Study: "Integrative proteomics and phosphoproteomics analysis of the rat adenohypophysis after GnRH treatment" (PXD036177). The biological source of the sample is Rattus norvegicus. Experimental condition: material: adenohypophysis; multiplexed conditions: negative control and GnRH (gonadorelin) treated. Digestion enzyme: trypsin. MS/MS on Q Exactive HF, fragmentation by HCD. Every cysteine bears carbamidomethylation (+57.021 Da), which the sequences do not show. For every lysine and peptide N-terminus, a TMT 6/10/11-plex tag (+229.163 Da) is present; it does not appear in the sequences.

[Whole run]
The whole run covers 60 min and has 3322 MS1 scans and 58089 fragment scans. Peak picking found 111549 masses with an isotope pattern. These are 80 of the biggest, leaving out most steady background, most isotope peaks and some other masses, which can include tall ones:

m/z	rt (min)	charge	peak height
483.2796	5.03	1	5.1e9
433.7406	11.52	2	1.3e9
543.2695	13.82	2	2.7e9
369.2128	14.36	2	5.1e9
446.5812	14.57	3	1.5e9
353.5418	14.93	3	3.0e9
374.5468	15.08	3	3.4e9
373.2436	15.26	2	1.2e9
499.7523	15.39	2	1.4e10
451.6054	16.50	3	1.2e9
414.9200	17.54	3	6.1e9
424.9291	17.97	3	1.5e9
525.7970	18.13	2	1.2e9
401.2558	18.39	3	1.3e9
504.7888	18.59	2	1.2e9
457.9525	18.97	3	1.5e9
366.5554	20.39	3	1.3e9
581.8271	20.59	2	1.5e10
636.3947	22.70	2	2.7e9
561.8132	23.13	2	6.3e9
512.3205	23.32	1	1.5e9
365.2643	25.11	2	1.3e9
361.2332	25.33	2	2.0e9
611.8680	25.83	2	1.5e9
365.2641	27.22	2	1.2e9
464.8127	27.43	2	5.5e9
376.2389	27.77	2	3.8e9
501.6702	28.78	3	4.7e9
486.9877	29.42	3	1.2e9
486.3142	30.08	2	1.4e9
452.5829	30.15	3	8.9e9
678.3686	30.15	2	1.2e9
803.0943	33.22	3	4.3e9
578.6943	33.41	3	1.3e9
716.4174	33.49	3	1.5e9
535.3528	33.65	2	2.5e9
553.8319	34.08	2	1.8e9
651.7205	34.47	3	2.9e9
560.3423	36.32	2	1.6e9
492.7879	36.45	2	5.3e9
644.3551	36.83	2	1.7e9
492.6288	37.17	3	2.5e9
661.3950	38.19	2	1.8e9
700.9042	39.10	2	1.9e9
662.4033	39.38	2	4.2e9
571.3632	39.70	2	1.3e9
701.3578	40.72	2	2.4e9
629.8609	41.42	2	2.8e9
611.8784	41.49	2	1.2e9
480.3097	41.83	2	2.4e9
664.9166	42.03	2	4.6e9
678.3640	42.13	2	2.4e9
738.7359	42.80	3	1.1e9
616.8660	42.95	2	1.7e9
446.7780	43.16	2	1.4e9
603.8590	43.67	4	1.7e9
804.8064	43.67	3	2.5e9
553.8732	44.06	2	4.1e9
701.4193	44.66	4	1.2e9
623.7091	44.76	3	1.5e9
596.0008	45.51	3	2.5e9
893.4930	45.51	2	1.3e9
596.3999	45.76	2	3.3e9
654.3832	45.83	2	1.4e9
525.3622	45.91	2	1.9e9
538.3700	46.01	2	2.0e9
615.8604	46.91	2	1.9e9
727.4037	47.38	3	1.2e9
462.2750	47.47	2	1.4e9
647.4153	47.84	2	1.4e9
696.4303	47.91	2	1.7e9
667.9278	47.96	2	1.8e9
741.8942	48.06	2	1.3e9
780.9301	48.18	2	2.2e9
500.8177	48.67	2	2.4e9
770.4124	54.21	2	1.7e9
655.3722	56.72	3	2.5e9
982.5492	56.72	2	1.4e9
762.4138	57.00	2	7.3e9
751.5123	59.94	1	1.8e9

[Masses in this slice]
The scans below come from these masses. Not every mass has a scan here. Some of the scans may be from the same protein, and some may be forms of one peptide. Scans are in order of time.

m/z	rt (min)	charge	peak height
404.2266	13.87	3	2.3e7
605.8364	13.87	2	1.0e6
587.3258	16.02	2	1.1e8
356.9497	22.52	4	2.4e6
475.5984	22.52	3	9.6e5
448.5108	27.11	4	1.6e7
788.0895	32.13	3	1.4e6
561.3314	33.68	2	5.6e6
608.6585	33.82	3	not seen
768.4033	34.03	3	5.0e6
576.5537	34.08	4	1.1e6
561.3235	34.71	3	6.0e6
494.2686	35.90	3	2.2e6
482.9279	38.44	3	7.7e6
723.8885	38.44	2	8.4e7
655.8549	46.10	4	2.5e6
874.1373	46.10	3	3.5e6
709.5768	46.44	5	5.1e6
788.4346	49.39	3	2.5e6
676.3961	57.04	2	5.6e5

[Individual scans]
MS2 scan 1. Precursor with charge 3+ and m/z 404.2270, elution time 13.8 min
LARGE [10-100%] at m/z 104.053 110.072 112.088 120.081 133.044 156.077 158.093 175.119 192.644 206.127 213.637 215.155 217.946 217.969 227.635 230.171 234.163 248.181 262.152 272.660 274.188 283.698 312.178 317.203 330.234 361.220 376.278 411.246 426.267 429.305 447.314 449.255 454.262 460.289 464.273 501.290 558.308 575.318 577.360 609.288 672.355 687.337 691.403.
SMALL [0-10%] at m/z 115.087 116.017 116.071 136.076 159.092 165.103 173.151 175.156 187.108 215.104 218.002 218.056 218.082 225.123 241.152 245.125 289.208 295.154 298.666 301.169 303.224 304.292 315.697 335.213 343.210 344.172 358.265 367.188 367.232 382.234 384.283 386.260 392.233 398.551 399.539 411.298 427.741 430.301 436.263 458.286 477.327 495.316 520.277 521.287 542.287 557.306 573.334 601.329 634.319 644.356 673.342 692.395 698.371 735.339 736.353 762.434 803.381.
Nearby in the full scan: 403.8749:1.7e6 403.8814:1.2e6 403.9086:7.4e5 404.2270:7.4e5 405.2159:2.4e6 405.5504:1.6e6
Plausible peptides:
  SFLNAHHR (99%)
Fragment ions: [(110.072, "immonium H"), (112.088, "immonium R-NH3"), (120.081, "immonium F"), (158.093, "y1-NH3"), (175.119, "y1"), (225.123, "y3++"), (230.171, "tag ion"), (289.208, "a1"), (295.154, "y2-NH3"), (312.178, "y2"), (317.203, "b1"), (398.551, "p-NH3+++"), (464.273, "b2"), (520.277, "y4"), (577.360, "b3"), (634.319, "y5"), (691.403, "b4"), (762.434, "b5")]
Likely interfering peptide: GVDGNMHVR [z=3] - y2 274.188, b2 386.260, y3 411.246, b3 501.290, y4 542.287, b4 558.308, b5 672.355

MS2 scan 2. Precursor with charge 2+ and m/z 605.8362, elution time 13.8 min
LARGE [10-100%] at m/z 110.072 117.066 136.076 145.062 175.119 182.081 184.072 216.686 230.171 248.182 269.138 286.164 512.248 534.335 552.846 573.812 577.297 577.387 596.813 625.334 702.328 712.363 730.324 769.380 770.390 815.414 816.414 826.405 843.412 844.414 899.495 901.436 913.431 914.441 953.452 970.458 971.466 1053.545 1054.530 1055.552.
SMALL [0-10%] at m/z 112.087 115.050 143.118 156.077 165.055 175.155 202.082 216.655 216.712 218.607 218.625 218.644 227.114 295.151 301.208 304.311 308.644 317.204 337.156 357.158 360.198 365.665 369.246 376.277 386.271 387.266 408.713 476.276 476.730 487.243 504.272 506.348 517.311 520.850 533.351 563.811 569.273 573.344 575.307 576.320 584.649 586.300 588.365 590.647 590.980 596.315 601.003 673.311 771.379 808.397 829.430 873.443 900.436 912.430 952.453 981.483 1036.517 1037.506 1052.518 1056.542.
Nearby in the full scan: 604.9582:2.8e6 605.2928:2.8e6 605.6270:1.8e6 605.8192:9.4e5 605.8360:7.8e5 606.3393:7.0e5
Plausible peptides:
  SFLNAHHR (85%)
Fragment ions: [(110.072, "immonium H"), (112.087, "immonium R-NH3"), (175.119, "y1"), (230.171, "tag ion"), (295.151, "y2-NH3"), (317.204, "b1"), (899.495, "b6")]

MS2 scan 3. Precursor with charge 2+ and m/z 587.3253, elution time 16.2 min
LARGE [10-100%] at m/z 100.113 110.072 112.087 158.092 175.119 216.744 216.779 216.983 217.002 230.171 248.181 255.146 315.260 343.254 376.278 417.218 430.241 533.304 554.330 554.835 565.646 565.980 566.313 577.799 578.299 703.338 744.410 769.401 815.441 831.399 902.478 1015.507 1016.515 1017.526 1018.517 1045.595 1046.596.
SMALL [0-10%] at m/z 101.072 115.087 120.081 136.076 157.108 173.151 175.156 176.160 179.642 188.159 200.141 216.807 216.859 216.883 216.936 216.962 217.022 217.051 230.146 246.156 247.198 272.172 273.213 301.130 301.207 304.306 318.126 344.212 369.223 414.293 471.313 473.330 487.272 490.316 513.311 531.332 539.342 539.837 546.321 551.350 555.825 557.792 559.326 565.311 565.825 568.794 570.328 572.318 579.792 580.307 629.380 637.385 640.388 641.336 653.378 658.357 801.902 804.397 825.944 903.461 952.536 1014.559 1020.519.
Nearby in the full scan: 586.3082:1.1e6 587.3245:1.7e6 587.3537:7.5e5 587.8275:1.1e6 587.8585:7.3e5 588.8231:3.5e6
Plausible peptides:
  LQSADASPR (99%)
Fragment ions: [(101.072, "immonium Q"), (112.087, "immonium R-NH3"), (157.108, "y1-H2O"), (158.092, "y1-NH3"), (175.119, "y1"), (230.171, "tag ion"), (255.146, "y2-NH3"), (272.172, "y2"), (315.260, "a1"), (343.254, "b1"), (430.241, "y4"), (471.313, "b2"), (629.380, "b4"), (703.338, "y7"), (744.410, "b5"), (815.441, "b6"), (831.399, "y8"), (902.478, "b7")]

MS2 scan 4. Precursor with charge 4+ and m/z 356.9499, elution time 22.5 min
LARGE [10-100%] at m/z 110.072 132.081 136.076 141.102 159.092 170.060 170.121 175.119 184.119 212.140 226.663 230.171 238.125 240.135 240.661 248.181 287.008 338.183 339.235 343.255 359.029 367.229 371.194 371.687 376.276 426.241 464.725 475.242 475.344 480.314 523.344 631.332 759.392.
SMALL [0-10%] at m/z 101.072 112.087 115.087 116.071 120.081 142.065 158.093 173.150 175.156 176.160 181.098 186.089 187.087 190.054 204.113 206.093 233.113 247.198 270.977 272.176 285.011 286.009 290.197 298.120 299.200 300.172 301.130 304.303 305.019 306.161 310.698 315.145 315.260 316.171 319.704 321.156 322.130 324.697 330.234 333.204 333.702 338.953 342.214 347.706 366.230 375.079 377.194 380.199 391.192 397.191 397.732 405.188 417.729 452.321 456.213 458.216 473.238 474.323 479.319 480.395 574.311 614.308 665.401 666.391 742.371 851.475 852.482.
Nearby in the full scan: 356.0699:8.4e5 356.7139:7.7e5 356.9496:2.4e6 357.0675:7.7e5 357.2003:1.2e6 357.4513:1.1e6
Plausible peptides:
  HLWQGVHYR (99%)
Fragment ions: [(101.072, "immonium Q"), (110.072, "immonium H"), (112.087, "immonium R-NH3"), (136.076, "immonium Y"), (158.093, "y1-NH3"), (159.092, "immonium W"), (175.119, "y1"), (184.119, "b1++"), (186.089, "int. QG"), (230.171, "tag ion"), (238.125, "y3++"), (240.661, "b2++"), (272.176, "int. LW-CO"), (300.172, "int. LW"), (301.130, "int. HY"), (315.145, "int. WQ"), (316.171, "y5++"), (321.156, "y2-NH3"), (324.697, "b3-H2O++"), (333.702, "b3++"), (338.183, "y2"), (339.235, "a1"), (367.229, "b1"), (371.687, "y6-NH3++"), (380.199, "y6++"), (397.732, "b4++"), (417.729, "b5-NH3++"), (426.241, "b5++"), (452.321, "a2"), (458.216, "y3-NH3"), (464.725, "y7-NH3++"), (473.238, "y7++"), (475.242, "y3"), (480.314, "b2"), (574.311, "y4"), (614.308, "y5-NH3"), (631.332, "y5"), (666.391, "b3"), (742.371, "y6-NH3"), (759.392, "y6"), (851.475, "b5")]

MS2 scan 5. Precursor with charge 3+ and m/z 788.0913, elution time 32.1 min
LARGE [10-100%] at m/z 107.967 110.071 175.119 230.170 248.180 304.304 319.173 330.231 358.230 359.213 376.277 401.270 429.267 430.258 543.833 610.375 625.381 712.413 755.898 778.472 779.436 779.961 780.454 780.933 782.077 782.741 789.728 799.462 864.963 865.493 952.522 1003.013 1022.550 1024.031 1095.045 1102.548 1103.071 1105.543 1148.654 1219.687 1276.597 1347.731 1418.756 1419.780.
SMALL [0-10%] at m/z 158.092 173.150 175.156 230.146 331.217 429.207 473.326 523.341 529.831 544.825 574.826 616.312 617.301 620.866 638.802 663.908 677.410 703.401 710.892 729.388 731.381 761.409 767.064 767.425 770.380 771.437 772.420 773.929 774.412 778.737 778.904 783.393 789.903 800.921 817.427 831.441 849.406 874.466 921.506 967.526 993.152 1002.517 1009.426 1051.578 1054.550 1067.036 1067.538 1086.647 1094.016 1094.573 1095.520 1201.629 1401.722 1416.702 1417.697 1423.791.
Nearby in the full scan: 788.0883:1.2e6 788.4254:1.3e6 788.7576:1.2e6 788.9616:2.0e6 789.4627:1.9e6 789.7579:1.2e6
Plausible peptides:
  EQELKPGLCSGALSDSGR (99%)
Fragment ions: [(158.092, "y1-NH3"), (175.119, "y1"), (230.170, "tag ion"), (319.173, "y3"), (331.217, "a1"), (359.213, "b1"), (543.833, "b5++"), (616.312, "b3"), (617.301, "y6-NH3"), (620.866, "b7++"), (638.802, "y13++"), (677.410, "b8++"), (729.388, "b4"), (782.077, "p-H2O+++"), (817.427, "y14++"), (849.406, "y9"), (864.963, "b12++"), (921.506, "b13++"), (1002.517, "y17++"), (1003.013, "y17++ iso1"), (1009.426, "y10"), (1022.550, "b15++"), (1086.647, "b5"), (1094.573, "b17++"), (1276.597, "y13")]

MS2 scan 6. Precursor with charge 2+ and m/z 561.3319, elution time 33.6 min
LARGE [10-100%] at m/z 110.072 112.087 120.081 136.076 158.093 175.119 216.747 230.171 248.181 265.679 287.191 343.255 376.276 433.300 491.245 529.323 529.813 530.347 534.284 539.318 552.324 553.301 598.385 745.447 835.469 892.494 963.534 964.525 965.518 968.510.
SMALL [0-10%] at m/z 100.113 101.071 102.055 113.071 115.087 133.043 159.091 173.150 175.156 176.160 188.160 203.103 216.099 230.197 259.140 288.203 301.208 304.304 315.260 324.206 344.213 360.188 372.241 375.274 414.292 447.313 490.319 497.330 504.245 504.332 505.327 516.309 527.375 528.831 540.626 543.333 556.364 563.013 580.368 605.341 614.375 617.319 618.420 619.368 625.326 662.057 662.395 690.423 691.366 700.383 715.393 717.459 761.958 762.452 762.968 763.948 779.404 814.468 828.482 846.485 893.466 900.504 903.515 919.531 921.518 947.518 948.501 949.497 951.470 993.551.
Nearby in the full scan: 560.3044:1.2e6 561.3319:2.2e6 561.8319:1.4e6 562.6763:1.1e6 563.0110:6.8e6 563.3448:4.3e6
Plausible peptides:
  GPLTFTTR (75%)
Fragment ions: [(112.087, "immonium R-NH3"), (120.081, "immonium F"), (158.093, "y1-NH3"), (175.119, "y1"), (230.171, "tag ion"), (259.140, "y2-NH3"), (287.191, "b1"), (360.188, "y3-NH3"), (497.330, "b3"), (552.324, "p-H2O++"), (580.368, "b4-H2O"), (598.385, "b4"), (625.326, "y5"), (745.447, "b5"), (828.482, "b6-H2O"), (835.469, "y7"), (846.485, "b6")]

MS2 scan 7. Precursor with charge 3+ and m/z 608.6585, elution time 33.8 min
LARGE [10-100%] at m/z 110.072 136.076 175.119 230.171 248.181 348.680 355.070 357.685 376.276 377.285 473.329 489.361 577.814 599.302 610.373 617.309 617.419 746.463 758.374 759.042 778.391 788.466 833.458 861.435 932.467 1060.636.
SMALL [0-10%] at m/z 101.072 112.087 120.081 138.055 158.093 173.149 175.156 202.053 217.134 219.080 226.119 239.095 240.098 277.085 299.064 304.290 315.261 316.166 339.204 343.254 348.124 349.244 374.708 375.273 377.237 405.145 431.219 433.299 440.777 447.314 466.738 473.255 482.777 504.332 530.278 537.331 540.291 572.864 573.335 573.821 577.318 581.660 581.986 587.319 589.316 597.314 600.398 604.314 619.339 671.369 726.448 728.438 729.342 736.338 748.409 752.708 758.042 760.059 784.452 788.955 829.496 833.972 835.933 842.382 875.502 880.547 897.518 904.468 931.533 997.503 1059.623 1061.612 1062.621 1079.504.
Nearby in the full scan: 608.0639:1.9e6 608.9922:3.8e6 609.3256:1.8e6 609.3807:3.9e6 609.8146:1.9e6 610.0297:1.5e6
Plausible peptides: none found

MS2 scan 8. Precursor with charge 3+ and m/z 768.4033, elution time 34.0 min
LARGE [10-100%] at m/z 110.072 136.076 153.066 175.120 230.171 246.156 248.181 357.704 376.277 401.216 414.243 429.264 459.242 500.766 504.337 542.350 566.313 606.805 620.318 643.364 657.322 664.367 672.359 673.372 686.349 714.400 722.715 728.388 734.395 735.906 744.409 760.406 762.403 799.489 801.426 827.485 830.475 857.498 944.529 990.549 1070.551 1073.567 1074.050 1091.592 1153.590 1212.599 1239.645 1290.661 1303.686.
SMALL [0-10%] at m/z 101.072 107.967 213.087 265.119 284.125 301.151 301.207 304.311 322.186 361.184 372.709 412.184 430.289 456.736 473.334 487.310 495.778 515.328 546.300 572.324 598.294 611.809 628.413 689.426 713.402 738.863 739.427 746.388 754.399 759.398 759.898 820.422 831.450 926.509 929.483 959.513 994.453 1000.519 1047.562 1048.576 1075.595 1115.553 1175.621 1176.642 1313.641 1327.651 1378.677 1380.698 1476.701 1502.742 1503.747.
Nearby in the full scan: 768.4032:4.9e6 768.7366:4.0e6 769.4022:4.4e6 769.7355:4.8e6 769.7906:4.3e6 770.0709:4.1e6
Plausible peptides:
  GGDLAAIYTPDAQHCQK (99%)
Fragment ions: [(101.072, "immonium Q"), (110.072, "immonium H"), (136.076, "immonium Y"), (213.087, "int. PD"), (230.171, "tag ion"), (265.119, "int. YT"), (284.125, "int. PDA"), (376.277, "y1"), (401.216, "y4++"), (412.184, "int. PDAQ"), (456.736, "y5-NH3++"), (459.242, "b3"), (487.310, "y2-NH3"), (500.766, "y6++"), (504.337, "y2"), (572.324, "b4"), (598.294, "y8-NH3++"), (606.805, "y8++"), (643.364, "b5"), (657.322, "y9++"), (664.367, "y3"), (714.400, "b6"), (738.863, "y10++"), (762.403, "p-H2O+++"), (799.489, "a7"), (801.426, "y4"), (820.422, "b14++"), (827.485, "b7"), (929.483, "y5"), (990.549, "b8"), (1000.519, "y6"), (1091.592, "b9"), (1115.553, "y7"), (1212.599, "y8"), (1303.686, "b11"), (1313.641, "y9"), (1476.701, "y10")]

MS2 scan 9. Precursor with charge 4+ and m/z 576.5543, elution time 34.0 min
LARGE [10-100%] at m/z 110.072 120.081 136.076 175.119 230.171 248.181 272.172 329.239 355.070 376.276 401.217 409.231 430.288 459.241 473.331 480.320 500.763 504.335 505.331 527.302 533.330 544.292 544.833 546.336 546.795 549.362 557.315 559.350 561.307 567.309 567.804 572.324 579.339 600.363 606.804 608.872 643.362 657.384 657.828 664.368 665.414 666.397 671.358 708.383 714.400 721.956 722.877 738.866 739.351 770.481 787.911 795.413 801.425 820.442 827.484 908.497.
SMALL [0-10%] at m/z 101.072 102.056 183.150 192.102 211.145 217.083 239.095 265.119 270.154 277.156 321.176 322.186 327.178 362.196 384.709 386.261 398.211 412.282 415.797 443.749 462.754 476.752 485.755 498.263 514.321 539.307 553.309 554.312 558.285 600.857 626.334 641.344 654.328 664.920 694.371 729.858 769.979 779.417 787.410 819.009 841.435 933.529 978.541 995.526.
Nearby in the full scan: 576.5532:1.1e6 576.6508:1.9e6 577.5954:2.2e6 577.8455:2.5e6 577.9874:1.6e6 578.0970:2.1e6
The same neutral mass as scan 8, at another charge and at about the same time. The peaks in common include scan 8's y1, y2, y3, y4, y4++, y6++, y8++ and y10++.
Plausible peptides:
  GGDLAAIYTPDAQHCQK (99%)
Fragment ions: [(101.072, "immonium Q"), (110.072, "immonium H"), (136.076, "immonium Y"), (230.171, "tag ion"), (376.276, "y1"), (401.217, "y4++"), (459.241, "b3"), (500.763, "y6++"), (504.335, "y2"), (554.312, "b4-H2O"), (558.285, "y7++"), (572.324, "b4"), (606.804, "y8++"), (643.362, "b5"), (664.368, "y3"), (714.400, "b6"), (729.858, "y10-H2O++"), (738.866, "y10++"), (795.413, "y11++"), (801.425, "y4"), (827.484, "b7")]
Likely interfering peptide: QADLYISEGLHPR [z=3] - y1 175.119, y2 272.172, y3 409.231, b3 544.292, y5 579.339, y6 708.383, b5 820.442, y8 908.497, b6 933.529

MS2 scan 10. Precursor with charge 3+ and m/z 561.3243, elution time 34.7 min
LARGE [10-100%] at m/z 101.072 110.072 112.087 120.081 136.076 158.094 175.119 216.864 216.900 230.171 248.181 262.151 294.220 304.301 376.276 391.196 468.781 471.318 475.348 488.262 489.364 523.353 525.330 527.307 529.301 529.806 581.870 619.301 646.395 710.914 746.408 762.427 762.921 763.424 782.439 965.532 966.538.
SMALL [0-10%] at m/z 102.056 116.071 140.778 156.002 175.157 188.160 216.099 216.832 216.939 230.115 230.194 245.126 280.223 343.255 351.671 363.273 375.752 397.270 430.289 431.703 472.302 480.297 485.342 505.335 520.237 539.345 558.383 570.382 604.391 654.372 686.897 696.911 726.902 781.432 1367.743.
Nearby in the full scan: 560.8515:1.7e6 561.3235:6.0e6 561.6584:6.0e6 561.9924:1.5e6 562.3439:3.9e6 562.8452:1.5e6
Plausible peptides:
  KYADLLEESR (99%)
Fragment ions: [(102.056, "immonium E"), (112.087, "immonium R-NH3"), (136.076, "immonium Y"), (158.094, "y1-NH3"), (175.119, "y1"), (230.171, "tag ion"), (245.126, "y2-NH3"), (262.151, "y2"), (294.220, "b1++"), (375.752, "b2++"), (391.196, "y3"), (468.781, "b4++"), (520.237, "y4"), (525.330, "b5++"), (581.870, "b6++"), (646.395, "b7++"), (710.914, "b8++"), (746.408, "y6")]

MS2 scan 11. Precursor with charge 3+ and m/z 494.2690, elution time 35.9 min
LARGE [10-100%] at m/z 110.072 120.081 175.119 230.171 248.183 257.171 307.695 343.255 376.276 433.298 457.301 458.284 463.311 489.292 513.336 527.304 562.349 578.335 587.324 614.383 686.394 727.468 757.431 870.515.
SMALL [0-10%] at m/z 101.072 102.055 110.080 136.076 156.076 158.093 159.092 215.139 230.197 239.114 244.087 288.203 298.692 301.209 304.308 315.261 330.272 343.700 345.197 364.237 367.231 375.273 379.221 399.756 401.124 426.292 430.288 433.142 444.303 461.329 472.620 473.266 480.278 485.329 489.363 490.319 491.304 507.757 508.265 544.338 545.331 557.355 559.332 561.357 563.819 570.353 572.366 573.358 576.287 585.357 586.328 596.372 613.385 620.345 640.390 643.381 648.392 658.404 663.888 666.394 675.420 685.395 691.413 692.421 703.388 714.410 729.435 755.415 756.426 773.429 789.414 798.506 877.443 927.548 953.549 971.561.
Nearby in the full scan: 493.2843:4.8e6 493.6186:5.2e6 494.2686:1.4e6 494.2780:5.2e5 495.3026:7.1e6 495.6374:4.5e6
Plausible peptides:
  INWAM[+15.9949]EDK (90%)
Fragment ions: [(102.055, "immonium E"), (159.092, "immonium W"), (230.171, "tag ion"), (315.261, "a1"), (343.255, "b1"), (376.276, "y1"), (457.301, "b2"), (491.304, "y2"), (620.345, "y3"), (643.381, "b3"), (703.388, "y4-CH4SO"), (714.410, "b4")]

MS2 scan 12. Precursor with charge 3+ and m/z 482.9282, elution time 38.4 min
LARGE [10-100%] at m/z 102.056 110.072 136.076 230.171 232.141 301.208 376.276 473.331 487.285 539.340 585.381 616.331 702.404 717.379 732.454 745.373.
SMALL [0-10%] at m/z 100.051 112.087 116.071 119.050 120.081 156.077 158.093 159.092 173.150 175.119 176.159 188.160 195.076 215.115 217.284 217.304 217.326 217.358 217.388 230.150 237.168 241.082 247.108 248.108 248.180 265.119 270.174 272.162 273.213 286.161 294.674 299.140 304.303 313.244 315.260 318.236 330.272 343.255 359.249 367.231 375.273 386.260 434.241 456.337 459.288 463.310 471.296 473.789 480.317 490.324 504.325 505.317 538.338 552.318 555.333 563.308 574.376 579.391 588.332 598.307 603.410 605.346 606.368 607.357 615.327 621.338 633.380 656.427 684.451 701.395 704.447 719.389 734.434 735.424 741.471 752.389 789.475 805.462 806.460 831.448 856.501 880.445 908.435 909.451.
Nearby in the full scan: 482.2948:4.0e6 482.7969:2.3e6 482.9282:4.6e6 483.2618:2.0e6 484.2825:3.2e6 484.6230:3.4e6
Plausible peptides:
  AWEEYYK (99%)
Fragment ions: [(102.056, "immonium E"), (136.076, "immonium Y"), (159.092, "immonium W"), (230.171, "tag ion"), (270.174, "y2++"), (273.213, "a1"), (301.208, "b1"), (359.249, "y1-NH3"), (376.276, "y1"), (459.288, "a2"), (487.285, "b2"), (539.340, "y2"), (588.332, "a3"), (616.331, "b3"), (702.404, "y3"), (717.379, "a4"), (745.373, "b4"), (831.448, "y4"), (880.445, "a5"), (908.435, "b5")]

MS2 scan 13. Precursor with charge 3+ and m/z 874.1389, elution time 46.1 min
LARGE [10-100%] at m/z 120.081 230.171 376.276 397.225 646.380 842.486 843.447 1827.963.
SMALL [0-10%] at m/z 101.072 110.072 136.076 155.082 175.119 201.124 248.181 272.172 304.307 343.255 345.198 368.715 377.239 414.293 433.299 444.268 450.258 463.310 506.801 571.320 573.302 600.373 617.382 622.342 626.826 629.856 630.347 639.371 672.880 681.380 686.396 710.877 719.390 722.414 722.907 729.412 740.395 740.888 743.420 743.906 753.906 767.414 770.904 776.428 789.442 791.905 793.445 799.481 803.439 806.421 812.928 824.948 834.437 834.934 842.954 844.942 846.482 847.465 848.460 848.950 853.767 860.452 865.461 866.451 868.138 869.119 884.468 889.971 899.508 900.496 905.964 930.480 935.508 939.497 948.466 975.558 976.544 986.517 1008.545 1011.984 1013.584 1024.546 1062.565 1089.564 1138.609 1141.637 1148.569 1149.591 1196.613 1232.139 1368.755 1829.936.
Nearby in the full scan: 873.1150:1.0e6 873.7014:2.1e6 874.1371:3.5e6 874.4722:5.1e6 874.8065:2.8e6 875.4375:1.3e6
Plausible peptides:
  DVEGIVGLEQVSSLGDGPPGGRPR (99%)
Fragment ions: [(101.072, "immonium Q"), (155.082, "int. GP"), (175.119, "y1"), (201.124, "int. SL"), (230.171, "tag ion"), (272.172, "y2"), (345.198, "b1"), (368.715, "y7++"), (397.225, "y8++"), (444.268, "b2"), (573.302, "b3"), (622.342, "y6-NH3"), (626.826, "y13++"), (639.371, "y6"), (719.390, "y7-NH3"), (740.395, "y15++"), (743.420, "b5"), (776.428, "y8-NH3"), (793.445, "y8"), (842.486, "b6"), (868.138, "p-H2O+++"), (889.971, "y18++"), (899.508, "b7"), (939.497, "y19++"), (948.466, "y10-NH3"), (1024.546, "y21++"), (1138.609, "y23++"), (1141.637, "b9"), (1368.755, "b11"), (1827.963, "b16")]

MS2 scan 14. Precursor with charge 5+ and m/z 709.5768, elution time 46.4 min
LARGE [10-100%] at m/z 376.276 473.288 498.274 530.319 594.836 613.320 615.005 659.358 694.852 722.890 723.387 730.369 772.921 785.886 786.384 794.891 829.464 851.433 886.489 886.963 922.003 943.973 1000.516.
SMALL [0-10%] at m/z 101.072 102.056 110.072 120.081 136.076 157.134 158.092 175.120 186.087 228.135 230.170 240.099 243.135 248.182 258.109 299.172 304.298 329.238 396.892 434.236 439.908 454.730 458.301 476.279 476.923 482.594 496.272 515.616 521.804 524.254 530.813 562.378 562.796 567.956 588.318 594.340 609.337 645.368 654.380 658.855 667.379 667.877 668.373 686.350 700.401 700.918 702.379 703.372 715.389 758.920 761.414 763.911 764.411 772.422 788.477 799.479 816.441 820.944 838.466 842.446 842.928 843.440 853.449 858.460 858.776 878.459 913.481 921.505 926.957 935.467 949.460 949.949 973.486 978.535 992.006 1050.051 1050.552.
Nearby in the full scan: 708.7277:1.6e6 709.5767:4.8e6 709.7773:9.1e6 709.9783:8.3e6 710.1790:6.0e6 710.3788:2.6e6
Plausible peptides:
  VSGDKNEEQVLNAIEAYTEHRPEITSR (99%)
Fragment ions: [(101.072, "immonium Q"), (102.056, "immonium E"), (110.072, "immonium H"), (136.076, "immonium Y"), (158.092, "y1-NH3"), (175.120, "y1"), (186.087, "int. NA"), (228.135, "int. QV"), (230.170, "tag ion"), (240.099, "int. EQ-H2O"), (243.135, "int. IE"), (258.109, "int. EQ"), (299.172, "int. LNA"), (329.238, "b1"), (473.288, "b3"), (476.279, "y4"), (498.274, "y8++"), (521.804, "b6-NH3++"), (530.319, "b6++"), (562.796, "y9++"), (567.956, "y14+++"), (588.318, "b4"), (594.836, "b7++"), (613.320, "y10++"), (659.358, "b8++"), (694.852, "y11++"), (702.379, "y6"), (723.387, "b9++"), (730.369, "y12++"), (763.911, "b10-H2O++"), (764.411, "b10-NH3++"), (772.921, "b10++"), (785.886, "y13-H2O++"), (786.384, "y13-NH3++"), (794.891, "y13++"), (820.944, "b11-NH3++"), (829.464, "b11++"), (842.928, "y14-NH3++"), (851.433, "y14++"), (886.489, "b12++"), (922.003, "b13++"), (935.467, "y16-NH3++"), (943.973, "y16++"), (992.006, "y17-NH3++"), (1000.516, "y17++"), (1050.051, "y18++"), (1050.552, "y18++ iso1")]

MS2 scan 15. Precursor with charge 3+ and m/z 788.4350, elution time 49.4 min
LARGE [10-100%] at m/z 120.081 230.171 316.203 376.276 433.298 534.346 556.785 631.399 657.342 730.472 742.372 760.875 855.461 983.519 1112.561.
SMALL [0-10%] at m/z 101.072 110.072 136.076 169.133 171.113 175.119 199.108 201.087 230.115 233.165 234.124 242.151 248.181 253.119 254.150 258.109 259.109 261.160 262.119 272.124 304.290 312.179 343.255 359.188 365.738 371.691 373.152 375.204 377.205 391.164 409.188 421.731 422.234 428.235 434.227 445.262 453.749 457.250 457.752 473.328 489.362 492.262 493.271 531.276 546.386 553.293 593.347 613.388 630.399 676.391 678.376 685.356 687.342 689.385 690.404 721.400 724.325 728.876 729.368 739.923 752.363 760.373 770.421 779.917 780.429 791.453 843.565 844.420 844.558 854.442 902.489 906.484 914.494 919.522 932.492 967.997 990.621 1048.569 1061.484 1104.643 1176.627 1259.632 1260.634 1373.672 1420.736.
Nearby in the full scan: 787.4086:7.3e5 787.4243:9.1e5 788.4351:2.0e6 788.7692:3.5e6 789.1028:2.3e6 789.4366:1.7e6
Plausible peptides:
  M[+15.9949]GPPGGLQEFNFIVPTGK (99%)
Fragment ions: [(101.072, "immonium Q"), (120.081, "immonium F"), (171.113, "int. GL"), (199.108, "int. PT"), (230.115, "int. QE-CO"), (230.171, "tag ion"), (233.165, "int. FI-CO"), (234.124, "int. FN-CO"), (242.151, "int. LQ"), (258.109, "int. QE"), (261.160, "int. FI"), (262.119, "int. FN"), (316.203, "y4++"), (365.738, "y5++"), (373.152, "int. EFN-H2O"), (375.204, "int. NFI"), (376.276, "y1"), (377.205, "b1"), (391.164, "int. EFN"), (409.188, "int. FNF"), (433.298, "y2"), (434.227, "b2"), (531.276, "b3"), (534.346, "y3"), (613.388, "y4-H2O"), (631.399, "y4"), (678.376, "b6-CH4SO"), (685.356, "b5"), (730.472, "y5"), (742.372, "b6"), (855.461, "b7"), (919.522, "b8-CH4SO"), (983.519, "b8"), (990.621, "y7"), (1048.569, "b9-CH4SO"), (1112.561, "b9"), (1259.632, "b10"), (1260.634, "b10 iso1"), (1373.672, "b11")]

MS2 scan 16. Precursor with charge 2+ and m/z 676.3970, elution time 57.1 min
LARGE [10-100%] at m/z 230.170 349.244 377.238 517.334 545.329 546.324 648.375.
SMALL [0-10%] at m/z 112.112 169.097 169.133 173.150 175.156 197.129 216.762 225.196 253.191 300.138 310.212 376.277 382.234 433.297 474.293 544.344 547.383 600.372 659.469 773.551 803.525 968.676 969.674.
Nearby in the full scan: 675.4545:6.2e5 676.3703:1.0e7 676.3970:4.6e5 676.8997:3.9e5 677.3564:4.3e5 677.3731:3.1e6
Plausible peptides: not identified

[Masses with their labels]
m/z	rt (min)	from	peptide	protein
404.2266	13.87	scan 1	SFLNAHHR	Gnas
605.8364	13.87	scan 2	SFLNAHHR	Gnas
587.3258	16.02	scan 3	LQSADASPR	Gnas
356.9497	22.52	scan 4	HLWQGVHYR	Rtn4ip1
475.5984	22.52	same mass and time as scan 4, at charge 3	HLWQGVHYR	Rtn4ip1
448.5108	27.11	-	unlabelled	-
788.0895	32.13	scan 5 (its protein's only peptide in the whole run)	EQELKPGLCSGALSDSGR	Lzts1 (rests on one peptide)
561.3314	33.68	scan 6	GPLTFTTR (uncertain)	Myh14, if the peptide is right
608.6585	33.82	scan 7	unlabelled	-
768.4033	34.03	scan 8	GGDLAAIYTPDAQHCQK	Klkb1
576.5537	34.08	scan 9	GGDLAAIYTPDAQHCQK	Klkb1
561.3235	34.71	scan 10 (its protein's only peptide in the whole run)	KYADLLEESR	Txlng (rests on one peptide)
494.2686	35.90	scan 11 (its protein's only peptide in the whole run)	INWAM[+15.9949]EDK	Txnl4a (rests on one peptide)
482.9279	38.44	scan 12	AWEEYYK	Fubp1 (or a close relative)
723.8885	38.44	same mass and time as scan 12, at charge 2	AWEEYYK	Fubp1 (or a close relative)
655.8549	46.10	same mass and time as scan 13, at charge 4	DVEGIVGLEQVSSLGDGPPGGRPR	Myh14
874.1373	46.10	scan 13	DVEGIVGLEQVSSLGDGPPGGRPR	Myh14
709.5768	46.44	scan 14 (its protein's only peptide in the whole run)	VSGDKNEEQVLNAIEAYTEHRPEITSR	Zer1 (rests on one peptide)
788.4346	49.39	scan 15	M[+15.9949]GPPGGLQEFNFIVPTGK	Fubp1
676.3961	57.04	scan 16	unlabelled	-

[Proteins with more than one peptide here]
- Scans 1, 2 and 3: 2 peptides of Neuroendocrine secretory protein 55 (Gnas, Q792G6). These scans cover residues 61-68 and 175-183 of its 256 residues.
- Scans 12 and 15: 2 peptides of Far upstream element-binding protein 1 (Fubp1, Q32PX7). These scans cover residues 365-382 and 580-586 of its 639 residues. 1 of the peptides could also come from a close relative.